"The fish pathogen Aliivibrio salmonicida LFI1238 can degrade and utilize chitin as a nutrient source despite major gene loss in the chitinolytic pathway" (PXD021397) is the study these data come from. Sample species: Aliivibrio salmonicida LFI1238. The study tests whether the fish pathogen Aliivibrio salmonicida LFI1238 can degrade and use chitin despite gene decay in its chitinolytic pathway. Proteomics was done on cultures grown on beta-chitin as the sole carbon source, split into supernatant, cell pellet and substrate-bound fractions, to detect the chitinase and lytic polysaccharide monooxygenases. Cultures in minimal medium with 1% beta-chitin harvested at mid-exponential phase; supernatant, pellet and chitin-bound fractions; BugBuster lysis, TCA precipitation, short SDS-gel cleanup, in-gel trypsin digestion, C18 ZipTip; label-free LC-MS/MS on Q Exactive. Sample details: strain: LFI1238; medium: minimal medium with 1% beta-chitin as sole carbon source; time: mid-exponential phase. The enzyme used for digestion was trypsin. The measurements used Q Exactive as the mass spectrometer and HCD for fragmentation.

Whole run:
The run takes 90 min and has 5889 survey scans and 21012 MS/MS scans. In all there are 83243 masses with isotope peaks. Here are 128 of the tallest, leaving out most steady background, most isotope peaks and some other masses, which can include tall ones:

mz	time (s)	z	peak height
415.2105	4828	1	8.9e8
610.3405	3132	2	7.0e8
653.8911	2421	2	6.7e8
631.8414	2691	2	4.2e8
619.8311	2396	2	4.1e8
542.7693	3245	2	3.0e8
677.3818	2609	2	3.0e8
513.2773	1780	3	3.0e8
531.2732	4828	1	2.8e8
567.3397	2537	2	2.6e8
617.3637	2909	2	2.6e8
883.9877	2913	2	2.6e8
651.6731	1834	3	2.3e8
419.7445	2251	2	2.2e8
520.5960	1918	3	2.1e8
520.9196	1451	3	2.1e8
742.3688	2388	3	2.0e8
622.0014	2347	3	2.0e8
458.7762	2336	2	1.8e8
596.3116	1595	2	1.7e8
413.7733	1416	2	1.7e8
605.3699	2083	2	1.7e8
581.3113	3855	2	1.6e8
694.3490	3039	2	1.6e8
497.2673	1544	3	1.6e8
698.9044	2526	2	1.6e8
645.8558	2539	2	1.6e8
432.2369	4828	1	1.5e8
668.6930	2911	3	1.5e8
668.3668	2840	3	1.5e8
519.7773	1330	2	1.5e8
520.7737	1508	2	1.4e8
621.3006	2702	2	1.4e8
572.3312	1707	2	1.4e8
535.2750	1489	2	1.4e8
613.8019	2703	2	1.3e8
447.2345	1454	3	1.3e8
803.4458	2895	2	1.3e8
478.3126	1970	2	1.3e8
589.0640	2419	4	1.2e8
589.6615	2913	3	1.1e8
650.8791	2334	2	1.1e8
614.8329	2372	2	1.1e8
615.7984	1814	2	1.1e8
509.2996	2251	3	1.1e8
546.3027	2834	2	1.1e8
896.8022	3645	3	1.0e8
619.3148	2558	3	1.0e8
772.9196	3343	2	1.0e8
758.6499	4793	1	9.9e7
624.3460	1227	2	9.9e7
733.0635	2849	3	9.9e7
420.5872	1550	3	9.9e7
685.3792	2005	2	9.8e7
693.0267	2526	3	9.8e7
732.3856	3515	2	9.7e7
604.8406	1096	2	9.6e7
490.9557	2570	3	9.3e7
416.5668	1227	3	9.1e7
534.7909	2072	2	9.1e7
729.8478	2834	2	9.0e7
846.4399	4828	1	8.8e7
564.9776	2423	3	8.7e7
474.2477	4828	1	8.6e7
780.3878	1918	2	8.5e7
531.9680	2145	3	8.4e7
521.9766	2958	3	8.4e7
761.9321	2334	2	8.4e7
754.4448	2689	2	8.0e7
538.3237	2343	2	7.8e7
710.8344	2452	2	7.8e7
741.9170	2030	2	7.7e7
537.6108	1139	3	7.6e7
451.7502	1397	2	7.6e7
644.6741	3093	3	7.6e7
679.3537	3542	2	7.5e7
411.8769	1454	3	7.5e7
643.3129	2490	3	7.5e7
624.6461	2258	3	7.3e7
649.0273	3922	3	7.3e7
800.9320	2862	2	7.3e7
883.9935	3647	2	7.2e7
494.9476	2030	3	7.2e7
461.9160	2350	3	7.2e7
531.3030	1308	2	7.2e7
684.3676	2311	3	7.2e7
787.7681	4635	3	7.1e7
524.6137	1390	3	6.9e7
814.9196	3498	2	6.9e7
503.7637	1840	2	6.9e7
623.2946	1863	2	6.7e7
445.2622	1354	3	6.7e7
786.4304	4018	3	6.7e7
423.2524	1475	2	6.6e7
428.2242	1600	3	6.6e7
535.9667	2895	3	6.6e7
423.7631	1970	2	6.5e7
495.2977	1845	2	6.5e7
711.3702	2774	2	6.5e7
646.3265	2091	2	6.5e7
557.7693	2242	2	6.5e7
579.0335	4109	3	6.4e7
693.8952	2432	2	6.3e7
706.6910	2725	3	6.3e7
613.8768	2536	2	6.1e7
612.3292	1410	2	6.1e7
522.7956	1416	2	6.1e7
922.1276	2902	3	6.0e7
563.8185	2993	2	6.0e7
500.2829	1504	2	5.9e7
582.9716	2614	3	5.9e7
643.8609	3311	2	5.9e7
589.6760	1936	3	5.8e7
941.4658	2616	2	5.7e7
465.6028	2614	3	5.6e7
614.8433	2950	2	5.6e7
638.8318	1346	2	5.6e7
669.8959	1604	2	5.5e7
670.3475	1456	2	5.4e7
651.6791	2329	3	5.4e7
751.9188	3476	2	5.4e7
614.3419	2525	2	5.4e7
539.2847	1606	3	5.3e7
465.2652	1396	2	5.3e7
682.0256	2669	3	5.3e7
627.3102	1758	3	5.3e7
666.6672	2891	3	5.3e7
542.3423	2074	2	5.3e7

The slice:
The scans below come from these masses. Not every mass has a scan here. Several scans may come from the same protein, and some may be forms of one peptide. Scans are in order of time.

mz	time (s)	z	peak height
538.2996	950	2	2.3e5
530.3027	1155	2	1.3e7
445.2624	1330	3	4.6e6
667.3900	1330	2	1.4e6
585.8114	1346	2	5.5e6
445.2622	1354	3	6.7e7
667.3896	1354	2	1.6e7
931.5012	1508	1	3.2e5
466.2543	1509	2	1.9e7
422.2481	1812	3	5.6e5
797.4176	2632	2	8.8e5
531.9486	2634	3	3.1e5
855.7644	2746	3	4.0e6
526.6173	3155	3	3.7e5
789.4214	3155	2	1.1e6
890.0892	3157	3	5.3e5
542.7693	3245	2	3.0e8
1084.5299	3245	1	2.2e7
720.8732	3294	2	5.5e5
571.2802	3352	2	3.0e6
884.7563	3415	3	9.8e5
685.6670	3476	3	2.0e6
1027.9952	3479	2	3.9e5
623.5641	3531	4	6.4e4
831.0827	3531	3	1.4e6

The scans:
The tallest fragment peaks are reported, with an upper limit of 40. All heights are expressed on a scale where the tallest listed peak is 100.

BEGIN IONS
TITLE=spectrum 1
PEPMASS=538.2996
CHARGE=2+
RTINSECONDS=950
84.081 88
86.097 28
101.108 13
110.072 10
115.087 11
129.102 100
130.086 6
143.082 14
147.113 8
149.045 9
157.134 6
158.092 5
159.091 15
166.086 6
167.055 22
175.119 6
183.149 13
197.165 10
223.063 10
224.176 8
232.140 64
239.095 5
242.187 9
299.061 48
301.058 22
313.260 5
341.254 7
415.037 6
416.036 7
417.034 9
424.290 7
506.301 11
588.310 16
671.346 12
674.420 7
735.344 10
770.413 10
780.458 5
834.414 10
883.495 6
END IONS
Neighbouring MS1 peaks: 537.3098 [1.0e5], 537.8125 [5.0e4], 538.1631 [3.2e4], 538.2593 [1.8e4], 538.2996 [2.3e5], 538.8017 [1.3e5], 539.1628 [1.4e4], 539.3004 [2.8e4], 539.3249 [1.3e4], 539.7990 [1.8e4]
Matches:
* KLVM[Oxidation]GLADGR [very high, 99%]
Fragment annotation:
175.12  y1
232.14  y2
588.31  y6
735.34  y7
834.41  y8
242.19  b2
341.25  b3
158.09  y1-NH3
671.35  y7-CH4SO
770.41  y8-CH4SO
883.50  y9-CH4SO
224.18  b2-H2O
424.29  b4-CH4SO
780.46  b8-CH4SO
101.11  a1
313.26  a3
506.30  parent-CH4SO^2+
84.08  imm K-NH3
86.10  imm L/I

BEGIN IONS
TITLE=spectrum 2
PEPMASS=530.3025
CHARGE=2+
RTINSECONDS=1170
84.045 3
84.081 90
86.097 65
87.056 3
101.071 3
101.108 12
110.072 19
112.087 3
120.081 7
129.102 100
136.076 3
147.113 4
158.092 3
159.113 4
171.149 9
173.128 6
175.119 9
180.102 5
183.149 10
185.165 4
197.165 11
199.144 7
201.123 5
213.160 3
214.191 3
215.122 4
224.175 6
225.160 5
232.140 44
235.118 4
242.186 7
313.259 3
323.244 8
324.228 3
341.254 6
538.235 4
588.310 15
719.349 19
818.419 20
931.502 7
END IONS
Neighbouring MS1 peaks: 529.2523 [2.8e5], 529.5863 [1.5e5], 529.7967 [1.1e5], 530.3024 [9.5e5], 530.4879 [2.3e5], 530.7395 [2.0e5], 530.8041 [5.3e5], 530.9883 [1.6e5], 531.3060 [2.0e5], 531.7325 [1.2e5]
Compared with scan 1, the neutral mass is about 15.99 Da lighter. Shared peaks include that scan's b2, b3, y1, y2 and y6. Shifted by that mass: scan 1's y7 to 719.35, y8 to 818.42.
Matches:
* KLVMGLADGR [very high, 99%]
Fragment annotation:
175.12  y1
232.14  y2
588.31  y6
719.35  y7
818.42  y8
931.50  y9
242.19  b2
341.25  b3
158.09  y1-NH3
224.18  b2-H2O
225.16  b2-NH3
323.24  b3-H2O
324.23  b3-NH3
101.11  a1
214.19  a2
313.26  a3
185.17  int LV-CO
213.16  int LV
84.08  imm K-NH3
86.10  imm L/I
112.09  imm R-NH3

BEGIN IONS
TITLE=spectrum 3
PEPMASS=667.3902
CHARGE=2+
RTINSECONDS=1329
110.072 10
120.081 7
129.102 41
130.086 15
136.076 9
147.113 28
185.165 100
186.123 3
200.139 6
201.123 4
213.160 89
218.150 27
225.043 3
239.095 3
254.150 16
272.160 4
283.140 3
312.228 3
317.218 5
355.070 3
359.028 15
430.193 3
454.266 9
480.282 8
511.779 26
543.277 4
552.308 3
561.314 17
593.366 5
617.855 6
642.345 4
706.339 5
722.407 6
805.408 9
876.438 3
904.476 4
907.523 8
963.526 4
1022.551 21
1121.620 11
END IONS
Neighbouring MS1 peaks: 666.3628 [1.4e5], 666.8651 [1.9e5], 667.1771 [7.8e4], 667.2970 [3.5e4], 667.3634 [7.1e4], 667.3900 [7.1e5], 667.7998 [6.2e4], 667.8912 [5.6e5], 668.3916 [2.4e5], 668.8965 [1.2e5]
Matches:
* VLVDGKEIYVAK [very high, 99%]
Fragment annotation:
147.11  y1
218.15  y2
317.22  y3
480.28  y4
593.37  y5
722.41  y6
907.52  y8
454.27  y8^2+
1022.55  y9
511.78  y9^2+
1121.62  y10
561.31  y10^2+
617.86  y11^2+
213.16  b2
312.23  b3
129.10  y1-H2O
130.09  y1-NH3
200.14  y2-H2O
201.12  y2-NH3
552.31  y10-H2O^2+
185.17  a2
186.12  int GK
430.19  int DGKE
136.08  imm Y

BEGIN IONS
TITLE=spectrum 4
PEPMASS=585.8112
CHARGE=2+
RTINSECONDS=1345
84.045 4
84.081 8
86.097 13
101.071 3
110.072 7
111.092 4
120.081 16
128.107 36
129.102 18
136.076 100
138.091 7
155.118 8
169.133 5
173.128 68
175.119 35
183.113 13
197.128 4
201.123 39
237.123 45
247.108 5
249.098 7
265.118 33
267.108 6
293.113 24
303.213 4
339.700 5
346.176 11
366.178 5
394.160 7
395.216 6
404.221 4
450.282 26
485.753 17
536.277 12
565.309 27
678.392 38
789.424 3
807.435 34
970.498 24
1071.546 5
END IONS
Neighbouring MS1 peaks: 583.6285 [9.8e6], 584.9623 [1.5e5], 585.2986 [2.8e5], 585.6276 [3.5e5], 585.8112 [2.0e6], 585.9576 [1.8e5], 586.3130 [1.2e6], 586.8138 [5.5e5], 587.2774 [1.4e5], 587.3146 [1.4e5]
Matches:
* VTYEIDFKR [very high, 99%]
Fragment annotation:
175.12  y1
303.21  y2
450.28  y3
565.31  y4
678.39  y5
339.70  y5^2+
807.44  y6
404.22  y6^2+
970.50  y7
485.75  y7^2+
1071.55  y8
536.28  y8^2+
201.12  b2
789.42  y6-H2O
395.22  y6-H2O^2+
183.11  b2-H2O
346.18  b3-H2O
173.13  a2
237.12  int TY-CO
247.11  int TY-H2O
265.12  int TY
293.11  int YE
394.16  int TYE
84.05  imm E-H2O
84.08  imm K-NH3
86.10  imm L/I
120.08  imm F
136.08  imm Y

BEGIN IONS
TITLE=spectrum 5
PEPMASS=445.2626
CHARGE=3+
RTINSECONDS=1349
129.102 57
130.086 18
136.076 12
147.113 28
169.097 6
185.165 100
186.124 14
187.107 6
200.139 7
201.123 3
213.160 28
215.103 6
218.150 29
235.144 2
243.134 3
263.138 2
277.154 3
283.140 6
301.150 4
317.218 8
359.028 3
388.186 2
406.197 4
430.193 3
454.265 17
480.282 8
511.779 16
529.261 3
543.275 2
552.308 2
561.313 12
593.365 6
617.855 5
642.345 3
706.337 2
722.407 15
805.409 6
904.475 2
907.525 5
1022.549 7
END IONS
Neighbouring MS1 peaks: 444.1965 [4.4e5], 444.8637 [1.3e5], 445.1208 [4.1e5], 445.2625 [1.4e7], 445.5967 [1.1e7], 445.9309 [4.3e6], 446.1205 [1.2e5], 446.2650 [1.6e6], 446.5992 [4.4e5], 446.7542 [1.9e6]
Same neutral mass as scan 3, in a different charge state and at about the same time. The peaks in common include scan 3's y5, y6, y8, y8^2+, y9, y9^2+, y10^2+ and y11^2+.
Matches:
* VLVDGKEIYVAK [very high, 99%]
Fragment annotation:
147.11  y1
218.15  y2
317.22  y3
480.28  y4
593.37  y5
722.41  y6
907.53  y8
454.27  y8^2+
1022.55  y9
511.78  y9^2+
561.31  y10^2+
617.86  y11^2+
213.16  b2
129.10  y1-H2O
130.09  y1-NH3
200.14  y2-H2O
201.12  y2-NH3
552.31  y10-H2O^2+
185.17  a2
186.12  int GK
187.11  int VD-CO
215.10  int VD
235.14  int YV-CO
243.13  int EI
263.14  int YV
277.15  int IY
301.15  int DGK
388.19  int EIY-H2O
406.20  int EIY
430.19  int DGKE
136.08  imm Y

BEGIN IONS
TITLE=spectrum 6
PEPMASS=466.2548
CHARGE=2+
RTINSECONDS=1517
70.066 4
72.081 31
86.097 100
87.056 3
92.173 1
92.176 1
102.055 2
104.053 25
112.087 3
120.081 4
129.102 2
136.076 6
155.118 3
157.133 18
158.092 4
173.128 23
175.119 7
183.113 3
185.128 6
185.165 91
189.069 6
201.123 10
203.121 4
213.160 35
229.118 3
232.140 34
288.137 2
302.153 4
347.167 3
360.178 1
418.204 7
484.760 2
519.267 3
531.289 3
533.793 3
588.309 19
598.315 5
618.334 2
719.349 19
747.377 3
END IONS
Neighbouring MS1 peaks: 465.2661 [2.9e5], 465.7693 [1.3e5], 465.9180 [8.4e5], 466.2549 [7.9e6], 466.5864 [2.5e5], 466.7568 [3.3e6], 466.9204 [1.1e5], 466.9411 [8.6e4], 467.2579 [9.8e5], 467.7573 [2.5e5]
Relative to scan 2, this peptide measures about 128.10 Da lighter. The peaks in common include scan 2's y1, y2, y6 and y7. Shifted by that mass: that scan's b3 to 213.16 (b2 here).
Matches:
* LVMGLADGR [very high, 99%]
Fragment annotation:
175.12  y1
232.14  y2
347.17  y3
418.20  y4
531.29  y5
588.31  y6
719.35  y7
360.18  y7^2+
213.16  b2
158.09  y1-NH3
185.17  a2
157.13  int LA-CO
185.13  int LA
189.07  int MG
288.14  int VMG
302.15  int MGL
72.08  imm V
86.10  imm L/I
104.05  imm M
112.09  imm R-NH3

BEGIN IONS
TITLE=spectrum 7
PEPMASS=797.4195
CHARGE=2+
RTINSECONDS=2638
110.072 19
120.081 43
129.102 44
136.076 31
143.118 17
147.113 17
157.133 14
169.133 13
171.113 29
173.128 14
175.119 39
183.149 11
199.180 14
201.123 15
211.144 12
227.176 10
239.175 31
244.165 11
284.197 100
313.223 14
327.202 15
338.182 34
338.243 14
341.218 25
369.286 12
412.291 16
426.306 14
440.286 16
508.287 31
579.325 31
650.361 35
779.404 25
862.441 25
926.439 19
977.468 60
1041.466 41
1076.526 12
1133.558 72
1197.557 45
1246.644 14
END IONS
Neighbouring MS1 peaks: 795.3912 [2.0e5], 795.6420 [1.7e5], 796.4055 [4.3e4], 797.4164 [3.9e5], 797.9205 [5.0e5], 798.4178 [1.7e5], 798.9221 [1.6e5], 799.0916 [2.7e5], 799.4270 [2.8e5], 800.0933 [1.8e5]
Matches:
* LGILGVDM[Oxidation]EAAGIYR [very high, 99%]
Fragment annotation:
175.12  y1
338.18  y2
508.29  y4
579.33  y5
650.36  y6
779.40  y7
926.44  y8
1041.47  y9
1197.56  y11
171.11  b2
284.20  b3
862.44  y8-CH4SO
977.47  y9-CH4SO
1133.56  y11-CH4SO
1246.64  y12-CH4SO
143.12  a2
199.18  int IL-CO
227.18  int IL
341.22  int GILG
136.08  imm Y

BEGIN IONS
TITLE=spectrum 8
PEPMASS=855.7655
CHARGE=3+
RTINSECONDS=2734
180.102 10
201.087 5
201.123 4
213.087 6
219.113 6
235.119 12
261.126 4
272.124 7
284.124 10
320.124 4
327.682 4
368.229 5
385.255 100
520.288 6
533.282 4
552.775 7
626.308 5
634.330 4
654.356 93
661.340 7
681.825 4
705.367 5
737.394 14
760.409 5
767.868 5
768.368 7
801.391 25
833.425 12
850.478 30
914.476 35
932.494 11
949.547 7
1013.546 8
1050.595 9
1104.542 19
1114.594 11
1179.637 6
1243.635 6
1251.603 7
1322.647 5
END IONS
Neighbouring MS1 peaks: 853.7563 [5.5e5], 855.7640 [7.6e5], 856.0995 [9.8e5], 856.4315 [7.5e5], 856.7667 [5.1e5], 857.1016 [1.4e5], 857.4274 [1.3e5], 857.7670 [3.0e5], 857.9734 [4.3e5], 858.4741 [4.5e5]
Matches:
* ATPHINAQVGDFAETVLM[Oxidation]PGDPLR [very high, 99%]
Fragment annotation:
385.26  y3
654.36  y6
327.68  y6^2+
801.39  y7
914.48  y8
1013.55  y9
1114.59  y10
1243.64  y11
520.29  b5
634.33  b6
705.37  b7
833.43  b8
932.49  b9
1104.54  b11
552.78  b11^2+
1251.60  b12
626.31  b12^2+
1322.65  b13
368.23  y3-NH3
737.39  y7-CH4SO
850.48  y8-CH4SO
949.55  y9-CH4SO
1050.60  y10-CH4SO
1179.64  y11-CH4SO
767.87  b15-H2O^2+
201.09  int AE
201.12  int TV
213.09  int DP
219.11  int FA
235.12  int PH
261.13  int LM[Oxidation]
272.12  int VGD
320.12  int GDF
533.28  int PHINA
661.34  int PHINAQ
768.37  b15-H2O^2+ iso1

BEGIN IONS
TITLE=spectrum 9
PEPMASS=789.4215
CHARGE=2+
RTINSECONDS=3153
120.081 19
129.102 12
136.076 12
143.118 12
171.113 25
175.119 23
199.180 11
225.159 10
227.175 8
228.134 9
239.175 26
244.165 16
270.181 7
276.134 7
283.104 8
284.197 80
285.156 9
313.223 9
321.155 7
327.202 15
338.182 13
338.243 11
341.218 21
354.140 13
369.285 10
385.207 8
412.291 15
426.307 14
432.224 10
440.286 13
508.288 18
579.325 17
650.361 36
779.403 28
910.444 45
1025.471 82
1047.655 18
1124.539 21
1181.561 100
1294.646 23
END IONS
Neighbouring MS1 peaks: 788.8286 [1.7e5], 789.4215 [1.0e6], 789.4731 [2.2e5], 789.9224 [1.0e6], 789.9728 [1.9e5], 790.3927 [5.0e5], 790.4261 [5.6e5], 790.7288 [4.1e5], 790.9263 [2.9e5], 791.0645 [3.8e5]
Relative to scan 7, this peptide measures about 16.00 Da lighter. The peaks in common include scan 7's b2, b3, y1, y2, y4, y5, y6 and y7. Shifted by that mass: scan 7's y8 to 910.44, y9 to 1025.47, y11 to 1181.56.
Matches:
* LGILGVDMEAAGIYR [very high, 99%]
Fragment annotation:
175.12  y1
338.18  y2
508.29  y4
579.33  y5
650.36  y6
779.40  y7
910.44  y8
1025.47  y9
1124.54  y10
1181.56  y11
1294.65  y12
171.11  b2
284.20  b3
321.16  y2-NH3
143.12  a2
199.18  int IL-CO
227.18  int IL
270.18  int LGV
341.22  int GILG
385.21  int LGVD
136.08  imm Y

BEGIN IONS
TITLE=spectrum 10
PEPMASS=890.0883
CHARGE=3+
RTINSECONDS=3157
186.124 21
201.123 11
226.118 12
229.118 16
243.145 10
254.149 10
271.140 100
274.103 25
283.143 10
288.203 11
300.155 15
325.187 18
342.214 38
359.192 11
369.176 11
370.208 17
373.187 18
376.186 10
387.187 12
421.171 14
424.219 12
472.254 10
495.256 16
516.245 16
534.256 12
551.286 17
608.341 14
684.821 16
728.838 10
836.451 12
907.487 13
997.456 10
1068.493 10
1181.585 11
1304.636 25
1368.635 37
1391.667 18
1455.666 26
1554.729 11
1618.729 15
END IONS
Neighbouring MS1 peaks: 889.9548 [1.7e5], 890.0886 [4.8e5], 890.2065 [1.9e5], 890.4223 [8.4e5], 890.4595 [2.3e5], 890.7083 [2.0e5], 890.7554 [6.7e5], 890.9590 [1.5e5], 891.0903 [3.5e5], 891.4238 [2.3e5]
Matches:
* VGNVFSADLFYSPETDLFDKM[Oxidation]EK [high, 90%]
Fragment annotation:
551.29  y4
1368.64  y11
684.82  y11^2+
1455.67  y12
1618.73  y13
997.46  y16^2+
271.14  b3
370.21  b4
359.19  y3-CH4SO
534.26  y4-NH3
1304.64  y11-CH4SO
1391.67  y12-CH4SO
1554.73  y13-CH4SO
243.15  a3
342.21  a4
274.10  int SAD
300.16  int ADL
376.19  int DLF
387.19  int SADL
421.17  int FSAD

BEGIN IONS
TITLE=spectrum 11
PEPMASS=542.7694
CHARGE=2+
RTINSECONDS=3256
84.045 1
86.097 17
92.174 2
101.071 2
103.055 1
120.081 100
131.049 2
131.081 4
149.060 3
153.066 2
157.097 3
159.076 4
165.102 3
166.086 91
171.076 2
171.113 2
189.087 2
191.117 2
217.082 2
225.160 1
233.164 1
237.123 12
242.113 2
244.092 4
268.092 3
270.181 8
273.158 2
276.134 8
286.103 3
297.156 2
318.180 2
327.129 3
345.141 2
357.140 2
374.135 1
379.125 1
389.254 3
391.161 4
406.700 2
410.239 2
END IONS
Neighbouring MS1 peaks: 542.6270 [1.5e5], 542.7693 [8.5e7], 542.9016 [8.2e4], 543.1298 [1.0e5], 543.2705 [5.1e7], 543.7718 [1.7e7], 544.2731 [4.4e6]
Matches:
* VGLFQDTSAF [high, 90%]
Fragment annotation:
166.09  y1
237.12  y2
157.10  b2
270.18  b3
131.08  int SA-CO
159.08  int SA
171.08  int TS-H2O
171.11  int GL
189.09  int TS
217.08  int DT
244.09  int QD
276.13  int FQ
318.18  int GLF
327.13  int QDT-H2O
345.14  int QDT
391.16  int FQD
84.05  imm Q-NH3
86.10  imm L/I
101.07  imm Q
120.08  imm F

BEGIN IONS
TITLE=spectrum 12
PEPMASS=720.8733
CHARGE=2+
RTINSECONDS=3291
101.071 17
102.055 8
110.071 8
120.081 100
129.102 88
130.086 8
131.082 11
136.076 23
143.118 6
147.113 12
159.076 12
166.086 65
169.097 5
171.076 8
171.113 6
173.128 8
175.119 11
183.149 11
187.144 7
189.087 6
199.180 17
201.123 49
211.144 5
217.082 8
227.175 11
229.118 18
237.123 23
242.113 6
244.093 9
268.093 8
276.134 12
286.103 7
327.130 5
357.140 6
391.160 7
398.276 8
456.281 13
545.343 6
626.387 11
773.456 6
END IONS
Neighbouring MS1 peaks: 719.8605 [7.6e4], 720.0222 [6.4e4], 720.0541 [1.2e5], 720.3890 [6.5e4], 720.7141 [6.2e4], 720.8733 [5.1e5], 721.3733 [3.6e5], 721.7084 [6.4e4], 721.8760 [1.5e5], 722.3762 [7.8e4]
Relative to scan 11, the neutral mass is about 356.21 Da heavier. The peaks in common include scan 11's y1 and y2. Moved by the same mass: that scan's b3 to 626.39 (b6 here).
Matches:
* DLKVGLFQDTSAF [very high, 99%]
Fragment annotation:
166.09  y1
237.12  y2
229.12  b2
456.28  b4
626.39  b6
773.46  b7
201.12  a2
131.08  int SA-CO
143.12  int GL-CO
159.08  int SA
171.08  int TS-H2O
171.11  int GL
189.09  int TS
217.08  int DT
244.09  int QD
276.13  int FQ
391.16  int FQD
398.28  int LKVG
101.07  imm Q
120.08  imm F

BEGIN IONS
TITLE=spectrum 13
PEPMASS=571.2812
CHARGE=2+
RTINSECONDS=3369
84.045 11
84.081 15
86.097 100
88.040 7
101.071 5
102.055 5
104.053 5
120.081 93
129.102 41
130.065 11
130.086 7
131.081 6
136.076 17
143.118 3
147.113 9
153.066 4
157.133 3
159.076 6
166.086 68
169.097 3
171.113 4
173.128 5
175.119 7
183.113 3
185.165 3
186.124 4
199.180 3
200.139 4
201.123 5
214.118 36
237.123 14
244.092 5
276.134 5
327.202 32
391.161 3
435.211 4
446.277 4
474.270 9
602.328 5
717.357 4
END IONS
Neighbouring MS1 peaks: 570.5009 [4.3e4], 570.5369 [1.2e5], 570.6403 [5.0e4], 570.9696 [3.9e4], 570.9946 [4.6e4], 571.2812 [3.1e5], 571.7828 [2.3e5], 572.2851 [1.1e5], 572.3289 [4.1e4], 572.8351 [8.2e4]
Compared with scan 11, the neutral mass is about 57.02 Da heavier. Recurring here: that scan's y1 and y2. Shifted by that mass: scan 11's b2 to 214.12, b3 to 327.20.
Matches:
* [Carbamidomethyl]-VGLFQDTSAF [moderate, 75%]
Fragment annotation:
166.09  y1
237.12  y2
214.12  b2
327.20  b3
474.27  b4
602.33  b5
717.36  b6
129.10  a1
186.12  a2
446.28  a4
131.08  int SA-CO
143.12  int GL-CO
159.08  int SA
171.11  int GL
244.09  int QD
276.13  int FQ
391.16  int FQD
84.05  imm Q-NH3
86.10  imm L/I
88.04  imm D
101.07  imm Q
120.08  imm F

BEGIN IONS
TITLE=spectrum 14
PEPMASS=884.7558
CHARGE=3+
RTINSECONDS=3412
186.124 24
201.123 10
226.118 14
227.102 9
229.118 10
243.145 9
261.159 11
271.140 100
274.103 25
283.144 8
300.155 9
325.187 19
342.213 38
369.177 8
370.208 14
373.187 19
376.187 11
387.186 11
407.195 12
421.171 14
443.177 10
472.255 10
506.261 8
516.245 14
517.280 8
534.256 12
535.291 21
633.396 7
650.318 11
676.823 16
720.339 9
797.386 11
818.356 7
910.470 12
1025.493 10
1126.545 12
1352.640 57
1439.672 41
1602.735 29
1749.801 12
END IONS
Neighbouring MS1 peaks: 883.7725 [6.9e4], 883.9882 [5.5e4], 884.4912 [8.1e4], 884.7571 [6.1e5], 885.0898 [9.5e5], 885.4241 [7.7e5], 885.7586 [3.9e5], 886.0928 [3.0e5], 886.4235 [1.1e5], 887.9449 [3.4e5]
Compared with scan 10, this peptide measures about 16.00 Da lighter. The peaks in common include scan 10's b3 and b4. Shifted by that mass, divided by the ion's charge: scan 10's y4 to 535.29, y11 to 1352.64, y11^2+ to 676.82, y12 to 1439.67, y13 to 1602.74.
Matches:
* VGNVFSADLFYSPETDLFDKMEK [very high, 99%]
Fragment annotation:
407.20  y3
535.29  y4
650.32  y5
797.39  y6
910.47  y7
1025.49  y8
1126.55  y9
1352.64  y11
676.82  y11^2+
1439.67  y12
720.34  y12^2+
1602.74  y13
1749.80  y14
271.14  b3
370.21  b4
517.28  b5
243.15  a3
342.21  a4
201.12  int DL-CO
227.10  int PE
229.12  int DL
261.16  int LF
274.10  int SAD
300.16  int ADL
376.19  int DLF
387.19  int SADL
421.17  int FSAD
443.18  int PETD

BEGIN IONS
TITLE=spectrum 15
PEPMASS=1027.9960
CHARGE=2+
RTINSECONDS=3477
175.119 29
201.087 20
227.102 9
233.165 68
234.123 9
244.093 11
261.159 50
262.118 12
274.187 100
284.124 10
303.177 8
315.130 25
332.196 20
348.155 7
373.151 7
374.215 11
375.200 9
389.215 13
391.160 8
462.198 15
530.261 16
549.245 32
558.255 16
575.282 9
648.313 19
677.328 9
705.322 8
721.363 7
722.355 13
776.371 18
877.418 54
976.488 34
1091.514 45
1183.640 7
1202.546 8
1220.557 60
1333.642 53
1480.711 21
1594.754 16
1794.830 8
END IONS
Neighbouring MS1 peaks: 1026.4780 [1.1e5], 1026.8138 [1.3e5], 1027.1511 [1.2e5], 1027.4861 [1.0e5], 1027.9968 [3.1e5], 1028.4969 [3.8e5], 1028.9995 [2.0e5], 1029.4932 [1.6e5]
Matches:
* FIAENFLEDVTQVC[Carbamidomethyl]DVR [very high, 99%]
Fragment annotation:
175.12  y1
274.19  y2
389.22  y3
549.25  y4
648.31  y5
776.37  y6
877.42  y7
976.49  y8
1091.51  y9
1220.56  y10
1333.64  y11
1480.71  y12
1594.75  y13
1794.83  y15
261.16  b2
332.20  b3
575.28  b5
722.36  b6
1202.55  y10-H2O
558.26  b5-NH3
705.32  b6-NH3
233.17  a2
201.09  int AE
234.12  int NF-CO
244.09  int EN
262.12  int NF
315.13  int AEN
373.15  int ENF-H2O
375.20  int NFL
391.16  int ENF
462.20  int AENF

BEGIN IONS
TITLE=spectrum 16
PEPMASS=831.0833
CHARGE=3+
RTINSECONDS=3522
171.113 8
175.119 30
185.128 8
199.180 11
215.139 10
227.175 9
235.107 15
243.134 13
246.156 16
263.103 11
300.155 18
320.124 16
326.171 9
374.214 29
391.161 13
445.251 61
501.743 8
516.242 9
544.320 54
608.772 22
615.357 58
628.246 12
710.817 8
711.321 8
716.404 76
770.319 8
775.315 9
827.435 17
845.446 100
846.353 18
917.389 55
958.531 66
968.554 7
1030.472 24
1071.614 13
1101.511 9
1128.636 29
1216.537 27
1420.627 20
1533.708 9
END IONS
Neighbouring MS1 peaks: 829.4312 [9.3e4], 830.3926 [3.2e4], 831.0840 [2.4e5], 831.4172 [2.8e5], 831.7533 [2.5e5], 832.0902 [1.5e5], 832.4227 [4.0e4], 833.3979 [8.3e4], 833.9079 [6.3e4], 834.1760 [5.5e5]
Matches:
* FNNHDFAAIADFGLLETAVAQAR [very high, 99%]
Fragment annotation:
175.12  y1
246.16  y2
374.21  y3
445.25  y4
544.32  y5
615.36  y6
716.40  y7
845.45  y8
958.53  y9
1071.61  y10
1128.64  y11
628.25  b5
775.32  b6
846.35  b7
917.39  b8
1030.47  b9
1101.51  b10
1216.54  b11
608.77  b11^2+
1420.63  b13
710.82  b13^2+
1533.71  b14
827.44  y8-H2O
171.11  int GL
185.13  int AI
199.18  int LL-CO
215.14  int LE-CO
227.18  int LL
235.11  int DF-CO
243.13  int LE
263.10  int DF
300.16  int IAD
320.12  int DFG
391.16  int ADFG
711.32  b13^2+ iso1

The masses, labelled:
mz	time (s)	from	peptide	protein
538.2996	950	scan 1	KLVM[Oxidation]GLADGR	fabA
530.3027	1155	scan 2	KLVMGLADGR	fabA
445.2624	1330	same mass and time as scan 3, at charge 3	VLVDGKEIYVAK	fabA
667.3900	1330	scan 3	VLVDGKEIYVAK	fabA
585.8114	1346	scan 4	VTYEIDFKR	fabA
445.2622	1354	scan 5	VLVDGKEIYVAK	fabA
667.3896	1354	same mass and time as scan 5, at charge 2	VLVDGKEIYVAK	fabA
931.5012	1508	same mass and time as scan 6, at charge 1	LVMGLADGR	fabA
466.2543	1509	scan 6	LVMGLADGR	fabA
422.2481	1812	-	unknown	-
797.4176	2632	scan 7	LGILGVDM[Oxidation]EAAGIYR	deoD
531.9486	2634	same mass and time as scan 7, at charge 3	LGILGVDM[Oxidation]EAAGIYR	deoD
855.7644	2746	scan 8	ATPHINAQVGDFAETVLM[Oxidation]PGDPLR	deoD
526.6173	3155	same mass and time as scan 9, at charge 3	LGILGVDMEAAGIYR	deoD
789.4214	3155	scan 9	LGILGVDMEAAGIYR	deoD
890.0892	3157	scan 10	VGNVFSADLFYSPETDLFDKM[Oxidation]EK	deoD
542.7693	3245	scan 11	VGLFQDTSAF	fabA
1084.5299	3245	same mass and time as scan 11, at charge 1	VGLFQDTSAF	fabA
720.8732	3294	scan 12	DLKVGLFQDTSAF	fabA
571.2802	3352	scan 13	[Carbamidomethyl]-VGLFQDTSAF (uncertain)	fabA, if the peptide is right
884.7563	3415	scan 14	VGNVFSADLFYSPETDLFDKMEK	deoD
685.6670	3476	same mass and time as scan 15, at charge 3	FIAENFLEDVTQVC[Carbamidomethyl]DVR	deoD
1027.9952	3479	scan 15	FIAENFLEDVTQVC[Carbamidomethyl]DVR	deoD
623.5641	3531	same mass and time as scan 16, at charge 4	FNNHDFAAIADFGLLETAVAQAR	deoD
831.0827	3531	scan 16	FNNHDFAAIADFGLLETAVAQAR	deoD

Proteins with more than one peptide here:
- Scans 1, 2, 3, 4, 5, 6, 11 and 12: 6 peptides of 3-hydroxydecanoyl-[acyl-carrier-protein] dehydratase (fabA, B6ELS3). These scans cover residues 125-133 and 138-172 of its 172 residues. Scan 13 may belong here too.
- Scans 7, 8, 9, 10, 14, 15 and 16: 5 peptides of Purine nucleoside phosphorylase DeoD-type (deoD, B6ER81). These scans cover residues 2-25, 28-44, 121-143 and 151-188 of its 236 residues.